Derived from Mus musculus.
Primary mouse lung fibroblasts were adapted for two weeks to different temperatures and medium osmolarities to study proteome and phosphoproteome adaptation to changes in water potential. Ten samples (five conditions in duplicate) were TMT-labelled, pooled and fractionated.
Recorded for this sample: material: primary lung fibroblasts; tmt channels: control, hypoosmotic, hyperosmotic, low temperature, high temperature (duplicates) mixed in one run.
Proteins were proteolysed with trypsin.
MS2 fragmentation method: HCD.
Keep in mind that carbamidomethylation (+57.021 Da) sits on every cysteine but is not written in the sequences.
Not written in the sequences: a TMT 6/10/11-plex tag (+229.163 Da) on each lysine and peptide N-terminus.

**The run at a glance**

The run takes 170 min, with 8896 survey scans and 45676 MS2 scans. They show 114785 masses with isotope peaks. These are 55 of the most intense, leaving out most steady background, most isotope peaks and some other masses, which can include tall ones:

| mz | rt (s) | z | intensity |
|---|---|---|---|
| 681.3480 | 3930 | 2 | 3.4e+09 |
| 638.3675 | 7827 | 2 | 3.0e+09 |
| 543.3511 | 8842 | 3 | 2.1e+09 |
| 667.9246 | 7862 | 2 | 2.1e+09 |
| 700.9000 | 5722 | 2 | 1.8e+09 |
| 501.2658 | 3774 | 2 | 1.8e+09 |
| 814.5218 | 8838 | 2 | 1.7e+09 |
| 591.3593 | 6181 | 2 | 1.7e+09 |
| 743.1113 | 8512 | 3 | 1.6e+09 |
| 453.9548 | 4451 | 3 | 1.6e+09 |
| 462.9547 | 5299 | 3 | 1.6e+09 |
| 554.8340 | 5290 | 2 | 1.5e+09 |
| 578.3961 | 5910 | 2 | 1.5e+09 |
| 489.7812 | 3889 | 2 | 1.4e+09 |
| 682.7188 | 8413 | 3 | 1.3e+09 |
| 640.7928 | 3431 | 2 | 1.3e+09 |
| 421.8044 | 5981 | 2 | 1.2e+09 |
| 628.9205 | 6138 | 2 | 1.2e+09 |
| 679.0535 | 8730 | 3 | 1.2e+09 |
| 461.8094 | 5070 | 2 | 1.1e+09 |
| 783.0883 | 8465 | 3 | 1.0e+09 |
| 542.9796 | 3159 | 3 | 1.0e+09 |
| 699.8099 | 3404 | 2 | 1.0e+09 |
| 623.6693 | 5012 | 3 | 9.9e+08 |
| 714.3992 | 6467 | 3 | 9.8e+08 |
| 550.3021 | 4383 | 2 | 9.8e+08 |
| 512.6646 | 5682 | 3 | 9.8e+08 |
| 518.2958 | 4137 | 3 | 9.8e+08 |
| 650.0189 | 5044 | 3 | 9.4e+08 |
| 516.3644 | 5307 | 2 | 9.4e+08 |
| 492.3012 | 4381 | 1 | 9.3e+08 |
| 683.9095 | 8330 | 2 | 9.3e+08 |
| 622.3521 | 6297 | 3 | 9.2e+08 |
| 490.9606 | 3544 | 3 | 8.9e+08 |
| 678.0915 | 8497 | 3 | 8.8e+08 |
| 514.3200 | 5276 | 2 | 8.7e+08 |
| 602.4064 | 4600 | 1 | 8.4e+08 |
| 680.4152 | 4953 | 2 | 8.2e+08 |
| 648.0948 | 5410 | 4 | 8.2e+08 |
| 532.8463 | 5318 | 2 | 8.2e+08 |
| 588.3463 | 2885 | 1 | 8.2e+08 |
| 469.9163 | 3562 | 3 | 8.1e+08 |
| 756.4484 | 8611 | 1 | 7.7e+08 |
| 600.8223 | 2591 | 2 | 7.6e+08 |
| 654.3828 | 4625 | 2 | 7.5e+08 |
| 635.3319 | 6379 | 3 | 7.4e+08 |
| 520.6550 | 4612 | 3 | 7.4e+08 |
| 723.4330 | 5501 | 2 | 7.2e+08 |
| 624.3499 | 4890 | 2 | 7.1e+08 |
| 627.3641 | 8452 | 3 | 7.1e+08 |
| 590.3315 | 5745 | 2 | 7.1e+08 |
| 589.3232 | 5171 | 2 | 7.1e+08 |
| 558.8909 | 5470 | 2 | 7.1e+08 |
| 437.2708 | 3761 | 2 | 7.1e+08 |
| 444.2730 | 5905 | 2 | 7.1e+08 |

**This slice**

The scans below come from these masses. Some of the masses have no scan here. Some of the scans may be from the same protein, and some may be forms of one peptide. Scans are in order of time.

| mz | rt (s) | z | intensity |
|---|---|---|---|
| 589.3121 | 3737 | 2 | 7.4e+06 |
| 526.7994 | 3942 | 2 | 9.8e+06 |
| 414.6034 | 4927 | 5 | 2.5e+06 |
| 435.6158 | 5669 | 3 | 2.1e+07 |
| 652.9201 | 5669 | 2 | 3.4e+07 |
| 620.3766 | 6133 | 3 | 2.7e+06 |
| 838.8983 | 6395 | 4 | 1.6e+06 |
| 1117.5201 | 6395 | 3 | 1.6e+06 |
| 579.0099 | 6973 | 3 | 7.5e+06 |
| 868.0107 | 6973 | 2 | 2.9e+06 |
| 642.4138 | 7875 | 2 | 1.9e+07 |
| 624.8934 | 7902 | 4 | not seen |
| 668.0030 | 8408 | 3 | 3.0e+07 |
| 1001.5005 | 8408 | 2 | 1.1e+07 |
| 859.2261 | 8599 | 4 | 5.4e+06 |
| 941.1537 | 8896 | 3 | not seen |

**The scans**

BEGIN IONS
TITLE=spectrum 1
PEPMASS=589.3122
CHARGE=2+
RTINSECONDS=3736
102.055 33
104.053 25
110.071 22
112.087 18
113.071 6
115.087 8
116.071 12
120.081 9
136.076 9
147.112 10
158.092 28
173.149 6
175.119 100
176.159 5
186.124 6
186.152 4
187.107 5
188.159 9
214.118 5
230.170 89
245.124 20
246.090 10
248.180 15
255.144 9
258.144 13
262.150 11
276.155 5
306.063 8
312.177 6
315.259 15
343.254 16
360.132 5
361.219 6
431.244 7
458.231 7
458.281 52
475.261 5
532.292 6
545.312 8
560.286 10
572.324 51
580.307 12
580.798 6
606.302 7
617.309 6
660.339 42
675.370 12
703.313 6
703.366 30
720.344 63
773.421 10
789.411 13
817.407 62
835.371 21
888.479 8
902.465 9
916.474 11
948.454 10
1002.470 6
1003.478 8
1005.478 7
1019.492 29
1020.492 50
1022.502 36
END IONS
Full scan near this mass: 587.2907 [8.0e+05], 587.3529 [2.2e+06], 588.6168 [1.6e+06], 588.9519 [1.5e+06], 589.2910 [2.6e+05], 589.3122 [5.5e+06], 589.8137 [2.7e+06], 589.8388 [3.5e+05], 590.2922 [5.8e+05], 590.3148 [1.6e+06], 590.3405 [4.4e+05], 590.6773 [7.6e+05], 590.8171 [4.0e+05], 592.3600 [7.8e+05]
Leading candidate: LDNMNVSR 99%
Protein: E3 ubiquitin-protein ligase HUWE1 (Huwe1, Q7TMY8)
Annotated peaks: y1 175.119, y2 262.150, y3 361.219, y4 475.261, y5 606.302, y6 720.344, y7 835.371, b1 343.254, b2 458.281, b3 572.324, b4 703.366, b5 817.407, b6 916.474, y1-NH3 158.092, y2-NH3 245.124, y4-NH3 458.231, y6-NH3 703.313, a1 315.259, a4 675.370, a5 789.411, a6 888.479, precursor-H2O++ 580.307, precursor-NH3++ 580.798, internal NV-CO 186.124, internal VS 187.107, internal NV 214.118, internal NM 246.090, internal NMN 360.132, immonium M 104.053, immonium R-NH3 112.087, tag ion 230.170

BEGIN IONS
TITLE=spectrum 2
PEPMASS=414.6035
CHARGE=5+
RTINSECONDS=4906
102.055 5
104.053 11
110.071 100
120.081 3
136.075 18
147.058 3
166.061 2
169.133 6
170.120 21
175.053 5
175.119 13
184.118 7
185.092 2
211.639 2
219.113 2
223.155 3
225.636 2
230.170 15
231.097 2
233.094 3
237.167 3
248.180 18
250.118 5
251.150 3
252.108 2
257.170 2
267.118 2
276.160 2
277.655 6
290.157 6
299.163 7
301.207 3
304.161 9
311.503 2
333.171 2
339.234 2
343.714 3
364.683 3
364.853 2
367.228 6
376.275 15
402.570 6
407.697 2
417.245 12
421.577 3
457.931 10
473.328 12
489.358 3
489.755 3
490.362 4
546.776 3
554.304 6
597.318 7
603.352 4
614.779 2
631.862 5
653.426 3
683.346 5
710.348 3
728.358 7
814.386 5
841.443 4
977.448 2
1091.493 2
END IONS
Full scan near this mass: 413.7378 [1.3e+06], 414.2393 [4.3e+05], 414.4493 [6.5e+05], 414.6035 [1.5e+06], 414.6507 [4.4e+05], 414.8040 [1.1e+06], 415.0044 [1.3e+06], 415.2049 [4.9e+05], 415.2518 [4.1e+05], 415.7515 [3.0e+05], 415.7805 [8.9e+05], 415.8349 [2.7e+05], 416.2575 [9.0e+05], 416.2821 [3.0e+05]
Leading candidate: HTEMIHNYMEHLER 99%
Protein: C-Jun-amino-terminal kinase-interacting protein 4 (Spag9, Q58A65)
Annotated peaks: y1 175.119, y2 304.161, y3 417.245, y4 554.304, y4++ 277.655, y5 683.346, y6 814.386, y6++ 407.697, y7 977.448, y8 1091.493, y9++ 614.779, b1 367.228, b1++ 184.118, b3 597.318, b3++ 299.163, b4 728.358, b4++ 364.683, b5 841.443, b6++ 489.755, b7++ 546.776, b7+++ 364.853, y5-H2O++ 333.171, b2-H2O++ 225.636, b3-H2O++ 290.157, b4-H2O 710.348, a1 339.234, internal IH-CO 223.155, internal TE 231.097, internal IH 251.150, internal HN 252.108, immonium E 102.055, immonium M 104.053, immonium H 110.071, immonium Y 136.075, tag ion 230.170

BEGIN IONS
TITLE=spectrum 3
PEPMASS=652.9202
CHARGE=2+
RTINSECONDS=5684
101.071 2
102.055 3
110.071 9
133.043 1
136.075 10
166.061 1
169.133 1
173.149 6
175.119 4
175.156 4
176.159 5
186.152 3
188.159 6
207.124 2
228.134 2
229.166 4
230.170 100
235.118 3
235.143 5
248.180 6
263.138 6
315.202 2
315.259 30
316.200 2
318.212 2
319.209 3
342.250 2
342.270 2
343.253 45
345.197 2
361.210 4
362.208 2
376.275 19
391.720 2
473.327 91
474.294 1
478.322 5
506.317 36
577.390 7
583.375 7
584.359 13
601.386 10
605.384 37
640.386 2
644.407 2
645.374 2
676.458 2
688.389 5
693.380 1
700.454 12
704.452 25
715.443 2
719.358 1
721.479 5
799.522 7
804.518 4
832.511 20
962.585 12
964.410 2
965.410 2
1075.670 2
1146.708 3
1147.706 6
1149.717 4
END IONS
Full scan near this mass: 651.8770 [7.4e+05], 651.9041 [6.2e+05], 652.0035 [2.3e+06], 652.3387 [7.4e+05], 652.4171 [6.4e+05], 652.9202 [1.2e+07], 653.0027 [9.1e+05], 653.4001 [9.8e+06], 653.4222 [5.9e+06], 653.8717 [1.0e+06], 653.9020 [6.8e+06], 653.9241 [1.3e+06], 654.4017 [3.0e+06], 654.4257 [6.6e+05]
Leading candidate: IYVVQPK 99%
Protein: C-Jun-amino-terminal kinase-interacting protein 4 (Spag9, Q58A65)
Annotated peaks: y1 376.275, y2 473.327, y3 601.386, y4 700.454, y5 799.522, y6 962.585, b1 343.253, b2 506.317, b3 605.384, b4 704.452, b5 832.511, y3-H2O 583.375, y3-NH3 584.359, a1 315.259, a2 478.322, a3 577.390, a4 676.458, a5 804.518, precursor-NH3++ 644.407, internal VQ 228.134, internal YV-CO 235.143, internal YV 263.138, internal YVV 362.208, immonium Q 101.071, immonium Y 136.075, tag ion 230.170

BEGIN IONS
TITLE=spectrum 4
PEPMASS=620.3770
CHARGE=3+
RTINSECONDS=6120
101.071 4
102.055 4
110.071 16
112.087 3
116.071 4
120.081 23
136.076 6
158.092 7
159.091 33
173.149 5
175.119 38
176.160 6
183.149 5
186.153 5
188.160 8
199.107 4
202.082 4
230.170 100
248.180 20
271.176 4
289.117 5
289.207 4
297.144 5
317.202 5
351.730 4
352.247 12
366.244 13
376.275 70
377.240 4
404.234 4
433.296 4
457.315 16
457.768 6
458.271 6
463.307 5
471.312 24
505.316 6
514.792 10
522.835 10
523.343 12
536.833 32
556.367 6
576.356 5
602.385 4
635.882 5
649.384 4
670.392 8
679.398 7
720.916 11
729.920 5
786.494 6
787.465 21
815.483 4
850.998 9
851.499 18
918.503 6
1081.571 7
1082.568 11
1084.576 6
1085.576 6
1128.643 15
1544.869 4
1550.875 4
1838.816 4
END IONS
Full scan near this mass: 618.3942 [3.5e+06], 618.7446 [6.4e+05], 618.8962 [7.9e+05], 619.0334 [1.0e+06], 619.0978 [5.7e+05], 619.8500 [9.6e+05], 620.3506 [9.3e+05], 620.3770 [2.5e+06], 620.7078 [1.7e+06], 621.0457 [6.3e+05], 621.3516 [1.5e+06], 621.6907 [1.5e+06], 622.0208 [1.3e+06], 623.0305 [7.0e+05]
Leading candidate: GSKPLMPTSTILR 99%
Protein: E3 ubiquitin-protein ligase HUWE1 (Huwe1, Q7TMY8)
Annotated peaks: y1 175.119, y7 787.465, y8 918.503, y10 1128.643, b3++ 366.244, b5++ 471.312, b6++ 536.833, b8++ 635.882, b9++ 679.398, b10++ 729.920, y1-NH3 158.092, y2-NH3 271.176, b7-H2O++ 576.356, b9-H2O++ 670.392, b10-H2O++ 720.916, immonium R-NH3 112.087, tag ion 230.170

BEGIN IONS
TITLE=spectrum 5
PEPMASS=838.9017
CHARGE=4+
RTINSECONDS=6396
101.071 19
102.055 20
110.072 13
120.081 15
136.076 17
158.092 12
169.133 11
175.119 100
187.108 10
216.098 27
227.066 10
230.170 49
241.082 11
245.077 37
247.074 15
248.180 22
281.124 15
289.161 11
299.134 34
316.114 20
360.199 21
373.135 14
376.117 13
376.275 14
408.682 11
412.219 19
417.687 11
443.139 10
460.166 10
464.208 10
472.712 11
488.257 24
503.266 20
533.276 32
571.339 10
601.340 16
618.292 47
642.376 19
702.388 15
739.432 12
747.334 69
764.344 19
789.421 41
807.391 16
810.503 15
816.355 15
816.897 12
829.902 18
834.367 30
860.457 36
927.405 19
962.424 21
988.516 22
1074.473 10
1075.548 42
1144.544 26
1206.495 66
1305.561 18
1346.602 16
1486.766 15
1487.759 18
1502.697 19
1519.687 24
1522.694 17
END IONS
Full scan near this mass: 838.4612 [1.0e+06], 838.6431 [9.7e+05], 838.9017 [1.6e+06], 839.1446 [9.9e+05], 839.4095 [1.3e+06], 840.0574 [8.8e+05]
Leading candidate: SGEDESQEDVLMDEAPSNLSQASTLQANR isolated at M+2 85%
Protein: E3 ubiquitin-protein ligase HUWE1 (Huwe1, Q7TMY8)
Annotated peaks: y1 175.119, y2 289.161, y3 360.199, y4 488.257, y5 601.340, y6 702.388, y7 789.421, y8 860.457, y9 988.516, y10 1075.548, y14 1486.766, b3 503.266, b4 618.292, b5 747.334, b6 834.367, b7 962.424, b9 1206.495, b10 1305.561, y1-NH3 158.092, b6-H2O 816.355, internal SQ 216.098, internal ED-H2O 227.066, internal ED 245.077, internal MD 247.074, internal PSN-H2O 281.124, internal PSN 299.134, internal DEA 316.114, internal QED 373.135, internal MDE 376.117, internal PSNL 412.219, internal DESQ 460.166, immonium Q 101.071, immonium E 102.055, tag ion 230.170, y14 13C 1487.759

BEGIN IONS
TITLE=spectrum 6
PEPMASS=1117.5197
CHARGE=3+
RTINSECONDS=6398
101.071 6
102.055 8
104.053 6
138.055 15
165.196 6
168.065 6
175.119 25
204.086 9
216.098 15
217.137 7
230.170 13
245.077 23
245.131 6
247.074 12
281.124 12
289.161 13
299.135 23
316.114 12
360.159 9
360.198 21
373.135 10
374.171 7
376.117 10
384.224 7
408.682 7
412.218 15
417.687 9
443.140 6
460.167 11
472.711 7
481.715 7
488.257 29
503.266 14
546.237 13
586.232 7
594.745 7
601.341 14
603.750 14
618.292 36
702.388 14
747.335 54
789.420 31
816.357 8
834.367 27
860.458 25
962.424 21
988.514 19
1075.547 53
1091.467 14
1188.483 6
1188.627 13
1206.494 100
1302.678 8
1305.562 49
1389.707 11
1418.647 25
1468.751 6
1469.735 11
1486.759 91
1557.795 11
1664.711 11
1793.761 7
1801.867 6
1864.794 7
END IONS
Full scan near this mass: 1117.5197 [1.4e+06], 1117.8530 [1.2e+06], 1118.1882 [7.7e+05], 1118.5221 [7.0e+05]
Leading candidate: SGEDESQEDVLMDEAPSNLSQASTLQANR 99%
Protein: E3 ubiquitin-protein ligase HUWE1 (Huwe1, Q7TMY8)
Annotated peaks: y1 175.119, y2 289.161, y3 360.198, y4 488.257, y5 601.341, y6 702.388, y7 789.420, y8 860.458, y9 988.514, y10 1075.547, y11 1188.627, y12 1302.678, y13 1389.707, y14 1486.759, y15 1557.795, y17 1801.867, b3 503.266, b4 618.292, b5 747.335, b6 834.367, b7 962.424, b8 1091.467, b9 1206.494, b10 1305.562, b11 1418.647, b13 1664.711, b14 1793.761, b15 1864.794, y14-H2O 1468.751, y14-NH3 1469.735, b6-H2O 816.357, b9-H2O 1188.483, internal SQ 216.098, internal LM-CO 217.137, internal ED 245.077, internal LM 245.131, internal MD 247.074, internal PSN-H2O 281.124, internal PSN 299.135, internal DEA 316.114, internal LMD 360.159, internal QED 373.135, internal MDE 376.117, internal PSNL 412.218, internal DESQ 460.167, immonium Q 101.071, immonium E 102.055, immonium M 104.053, tag ion 230.170

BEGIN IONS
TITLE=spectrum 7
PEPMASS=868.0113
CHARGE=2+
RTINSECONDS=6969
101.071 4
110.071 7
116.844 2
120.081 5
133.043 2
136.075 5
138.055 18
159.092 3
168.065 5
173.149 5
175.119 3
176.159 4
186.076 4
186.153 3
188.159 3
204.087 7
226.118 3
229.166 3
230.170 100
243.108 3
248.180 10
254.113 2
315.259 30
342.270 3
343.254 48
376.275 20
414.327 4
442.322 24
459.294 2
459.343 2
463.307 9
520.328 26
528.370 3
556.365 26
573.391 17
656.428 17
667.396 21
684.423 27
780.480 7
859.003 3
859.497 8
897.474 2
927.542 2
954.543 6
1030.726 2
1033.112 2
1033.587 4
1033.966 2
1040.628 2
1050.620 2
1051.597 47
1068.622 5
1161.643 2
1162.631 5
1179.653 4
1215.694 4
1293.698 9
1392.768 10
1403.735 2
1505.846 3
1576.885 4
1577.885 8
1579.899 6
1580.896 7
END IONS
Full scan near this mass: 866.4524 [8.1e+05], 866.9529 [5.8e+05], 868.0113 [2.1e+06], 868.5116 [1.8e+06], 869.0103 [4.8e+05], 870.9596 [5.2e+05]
Leading candidate: IVNQPSSLFGSK 99%
Protein: E3 ubiquitin-protein ligase HUWE1 (Huwe1, Q7TMY8)
Annotated peaks: y1 376.275, y2 463.307, y3 520.328, y4 667.396, y5 780.480, y7 954.543, y8 1051.597, y9 1179.653, y10 1293.698, y11 1392.768, b1 343.254, b2 442.322, b3 556.365, b4 684.423, b8 1068.622, b9 1215.694, y8-H2O 1033.587, y9-H2O 1161.643, y9-NH3 1162.631, b8-H2O 1050.620, a1 315.259, a2 414.327, a3 528.370, a4 656.428, a8 1040.628, precursor-H2O++ 859.003, precursor-NH3++ 859.497, internal QP 226.118, internal NQ 243.108, immonium Q 101.071, immonium F 120.081, tag ion 230.170

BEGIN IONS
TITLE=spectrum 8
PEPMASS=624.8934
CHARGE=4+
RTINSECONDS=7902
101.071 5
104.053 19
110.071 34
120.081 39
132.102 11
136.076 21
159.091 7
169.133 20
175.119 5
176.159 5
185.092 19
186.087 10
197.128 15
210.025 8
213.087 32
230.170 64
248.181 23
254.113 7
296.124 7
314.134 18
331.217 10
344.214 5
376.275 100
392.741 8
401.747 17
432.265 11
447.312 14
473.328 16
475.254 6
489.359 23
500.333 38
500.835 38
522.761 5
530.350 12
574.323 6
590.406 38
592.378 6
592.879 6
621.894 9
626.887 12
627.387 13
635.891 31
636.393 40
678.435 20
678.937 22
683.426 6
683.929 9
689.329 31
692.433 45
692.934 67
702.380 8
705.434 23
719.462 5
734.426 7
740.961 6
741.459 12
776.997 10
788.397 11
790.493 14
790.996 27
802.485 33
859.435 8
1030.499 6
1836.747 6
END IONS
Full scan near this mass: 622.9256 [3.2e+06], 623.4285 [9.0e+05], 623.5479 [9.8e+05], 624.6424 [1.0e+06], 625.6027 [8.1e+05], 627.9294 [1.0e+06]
Leading candidate: TTPLKPSSLPVIPDTIK isolated at M+2 99%
Protein: E3 ubiquitin-protein ligase HUWE1 (Huwe1, Q7TMY8)
Annotated peaks: y1 376.275, y2 489.359, y3 590.406, y4 705.434, y5 802.485, y5++ 401.747, b1 331.217, b2 432.265, b5++ 500.333, b7++ 592.378, b8++ 635.891, b9++ 692.433, b10++ 740.961, b11++ 790.493, y4-H2O++ 344.214, y5-H2O++ 392.741, b8-H2O++ 626.887, b9-H2O++ 683.426, internal PDT-H2O 296.124, internal PDT 314.134, tag ion 230.170, b5++ 13C 500.835, b7++ 13C 592.879, b8-H2O++ 13C 627.387, b8++ 13C 636.393, b9-H2O++ 13C 683.929, b9++ 13C 692.934, b10++ 13C 741.459, b11++ 13C 790.996

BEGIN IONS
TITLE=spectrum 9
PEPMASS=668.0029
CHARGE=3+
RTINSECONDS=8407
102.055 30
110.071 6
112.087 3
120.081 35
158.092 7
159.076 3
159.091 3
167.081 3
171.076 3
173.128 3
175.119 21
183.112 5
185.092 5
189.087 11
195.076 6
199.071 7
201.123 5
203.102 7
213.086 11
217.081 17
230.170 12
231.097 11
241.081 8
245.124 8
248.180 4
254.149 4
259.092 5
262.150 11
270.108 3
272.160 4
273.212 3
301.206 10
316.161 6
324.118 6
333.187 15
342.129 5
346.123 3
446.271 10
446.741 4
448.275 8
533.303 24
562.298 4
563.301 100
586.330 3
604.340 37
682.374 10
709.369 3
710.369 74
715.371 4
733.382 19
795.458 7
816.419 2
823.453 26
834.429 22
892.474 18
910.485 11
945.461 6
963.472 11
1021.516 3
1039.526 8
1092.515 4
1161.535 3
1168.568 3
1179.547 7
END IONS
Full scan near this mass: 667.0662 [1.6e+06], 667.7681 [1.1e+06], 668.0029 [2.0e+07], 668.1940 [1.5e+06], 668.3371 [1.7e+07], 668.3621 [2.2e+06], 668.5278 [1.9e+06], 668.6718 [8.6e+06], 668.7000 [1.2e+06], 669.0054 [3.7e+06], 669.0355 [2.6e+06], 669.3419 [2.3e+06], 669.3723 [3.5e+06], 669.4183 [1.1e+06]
Leading candidate: AFDFLSEETEASLASR 99%
Protein: C-Jun-amino-terminal kinase-interacting protein 4 (Spag9, Q58A65)
Annotated peaks: y1 175.119, y2 262.150, y3 333.187, y4 446.271, y5 533.303, y6 604.340, y7 733.382, y8 834.429, y9 963.472, y10 1092.515, y11 1179.547, b1 301.206, b2 448.275, b3 563.301, b4 710.369, b5 823.453, b6 910.485, b7 1039.526, b8 1168.568, y1-NH3 158.092, y2-NH3 245.124, y3-NH3 316.161, y6-H2O 586.330, y7-H2O 715.371, y8-H2O 816.419, y9-H2O 945.461, y11-H2O 1161.535, b6-H2O 892.474, b7-H2O 1021.516, a1 273.212, a4 682.374, a5 795.458, internal AS 159.076, internal LS-CO 173.128, internal LS-H2O 183.112, internal SE-CO 189.087, internal SE-H2O 199.071, internal LS 201.123, internal ET-CO 203.102, internal ET-H2O 213.086, internal SE 217.081, internal ET 231.097, internal EE-H2O 241.081, internal ASL-H2O 254.149, internal EE 259.092, internal ASL 272.160, internal SEE 346.123, immonium E 102.055, immonium R-NH3 112.087, immonium F 120.081, tag ion 230.170

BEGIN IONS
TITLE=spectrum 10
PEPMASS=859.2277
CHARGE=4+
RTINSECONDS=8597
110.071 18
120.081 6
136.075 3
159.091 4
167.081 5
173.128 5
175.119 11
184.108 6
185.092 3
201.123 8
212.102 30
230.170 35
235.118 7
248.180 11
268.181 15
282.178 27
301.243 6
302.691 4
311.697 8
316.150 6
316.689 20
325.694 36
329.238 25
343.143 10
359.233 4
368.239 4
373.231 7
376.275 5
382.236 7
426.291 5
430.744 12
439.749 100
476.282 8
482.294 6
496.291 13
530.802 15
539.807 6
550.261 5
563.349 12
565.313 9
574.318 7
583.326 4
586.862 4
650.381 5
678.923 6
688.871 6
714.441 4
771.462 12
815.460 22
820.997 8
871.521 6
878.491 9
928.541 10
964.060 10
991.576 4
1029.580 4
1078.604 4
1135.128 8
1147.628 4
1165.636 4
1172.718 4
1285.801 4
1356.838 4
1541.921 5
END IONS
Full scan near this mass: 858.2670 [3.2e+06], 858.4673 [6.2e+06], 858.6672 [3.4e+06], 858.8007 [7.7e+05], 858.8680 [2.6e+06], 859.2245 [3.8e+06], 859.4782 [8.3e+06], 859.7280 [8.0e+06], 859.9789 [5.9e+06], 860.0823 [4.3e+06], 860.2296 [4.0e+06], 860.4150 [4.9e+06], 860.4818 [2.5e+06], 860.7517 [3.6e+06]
Leading candidate: VPHSLDLSSPNMANTVNAALKPLETLSR 99%
Protein: E3 ubiquitin-protein ligase HUWE1 (Huwe1, Q7TMY8)
Annotated peaks: y1 175.119, y4 476.282, y7 815.460, y8 1172.718, y8++ 586.862, y9 1285.801, y10 1356.838, y10++ 678.923, y11++ 714.441, y12 1541.921, y12++ 771.462, y13++ 820.997, y14++ 871.521, y15++ 928.541, y16++ 964.060, y17++ 1029.580, y19++ 1135.128, b1 329.238, b2 426.291, b3 563.349, b3++ 282.178, b4 650.381, b4++ 325.694, b5++ 382.236, b6 878.491, b6++ 439.749, b7 991.576, b7++ 496.291, b8 1078.604, b8++ 539.807, b9 1165.636, b9++ 583.326, b11++ 688.871, b4-H2O++ 316.689, b5-H2O++ 373.231, b6-H2O++ 430.744, b8-H2O++ 530.802, b9-H2O 1147.628, b9-H2O++ 574.318, a1 301.243, internal SP-H2O 167.081, internal SL-CO 173.128, internal PN-CO 184.108, internal SP 185.092, internal SL 201.123, internal PN 212.102, internal PH 235.118, internal SLD 316.150, internal PNM 343.143, internal PHSLD 550.261, immonium H 110.071, tag ion 230.170

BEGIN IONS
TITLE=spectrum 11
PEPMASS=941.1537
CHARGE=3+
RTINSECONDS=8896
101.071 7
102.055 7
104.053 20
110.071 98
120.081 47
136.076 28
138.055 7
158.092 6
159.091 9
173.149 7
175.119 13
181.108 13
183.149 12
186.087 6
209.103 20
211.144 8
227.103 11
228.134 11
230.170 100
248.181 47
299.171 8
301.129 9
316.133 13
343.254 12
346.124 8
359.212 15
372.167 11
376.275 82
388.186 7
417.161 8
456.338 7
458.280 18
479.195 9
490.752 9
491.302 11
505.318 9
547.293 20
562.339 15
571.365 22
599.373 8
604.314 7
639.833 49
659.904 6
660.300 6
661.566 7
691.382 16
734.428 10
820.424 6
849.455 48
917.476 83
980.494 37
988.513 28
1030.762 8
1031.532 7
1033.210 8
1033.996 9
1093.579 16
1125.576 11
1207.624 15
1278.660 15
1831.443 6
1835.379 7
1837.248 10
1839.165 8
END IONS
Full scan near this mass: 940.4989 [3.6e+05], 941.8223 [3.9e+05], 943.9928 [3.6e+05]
Leading candidate: EVIYDMLNALAAYHAPEEADK 99%
Protein: E3 ubiquitin-protein ligase HUWE1 (Huwe1, Q7TMY8)
Annotated peaks: y1 376.275, y2 491.302, y3 562.339, y4 691.382, y5 820.424, y6 917.476, y7 988.513, y8 1125.576, b1 359.212, b2 458.280, b3 571.365, b4 734.428, b5 849.455, b6 980.494, b7 1093.579, b8 1207.624, b9 1278.660, internal NA-CO 158.092, internal HA-CO 181.108, internal NA 186.087, internal HA 209.103, internal PE 227.103, internal LN 228.134, internal LNA 299.171, internal YH 301.129, internal AYH 372.167, immonium E 102.055, immonium M 104.053, immonium H 110.071, immonium Y 136.076, tag ion 230.170

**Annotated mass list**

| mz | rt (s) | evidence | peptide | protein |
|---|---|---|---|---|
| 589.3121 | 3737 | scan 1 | LDNMNVSR | Huwe1 |
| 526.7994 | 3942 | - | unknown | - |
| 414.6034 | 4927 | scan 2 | HTEMIHNYMEHLER | Spag9 |
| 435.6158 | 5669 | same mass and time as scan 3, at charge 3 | IYVVQPK | Spag9 |
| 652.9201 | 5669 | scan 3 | IYVVQPK | Spag9 |
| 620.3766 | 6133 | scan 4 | GSKPLMPTSTILR | Huwe1 |
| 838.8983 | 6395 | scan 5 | SGEDESQEDVLMDEAPSNLSQASTLQANR isolated at M+2 | Huwe1 |
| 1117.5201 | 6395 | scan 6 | SGEDESQEDVLMDEAPSNLSQASTLQANR | Huwe1 |
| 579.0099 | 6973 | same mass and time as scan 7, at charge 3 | IVNQPSSLFGSK | Huwe1 |
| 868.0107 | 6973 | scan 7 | IVNQPSSLFGSK | Huwe1 |
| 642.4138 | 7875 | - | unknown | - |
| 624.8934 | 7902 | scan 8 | TTPLKPSSLPVIPDTIK isolated at M+2 | Huwe1 |
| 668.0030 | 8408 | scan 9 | AFDFLSEETEASLASR | Spag9 |
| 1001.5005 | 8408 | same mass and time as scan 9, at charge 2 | AFDFLSEETEASLASR | Spag9 |
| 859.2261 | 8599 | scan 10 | VPHSLDLSSPNMANTVNAALKPLETLSR | Huwe1 |
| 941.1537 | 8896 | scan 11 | EVIYDMLNALAAYHAPEEADK | Huwe1 |

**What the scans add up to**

- Scans 1, 4, 5, 6, 7, 8, 10 and 11: 7 peptides of E3 ubiquitin-protein ligase HUWE1 (Huwe1, Q7TMY8). These scans cover residues 1927-1964, 2061-2073, 2228-2267, 2372-2400 and 3396-3403 of its 4377 residues.
- Scans 2, 3 and 9: 3 peptides of C-Jun-amino-terminal kinase-interacting protein 4 (Spag9, Q58A65). These scans cover residues 163-176, 606-621 and 1068-1074 of its 1321 residues.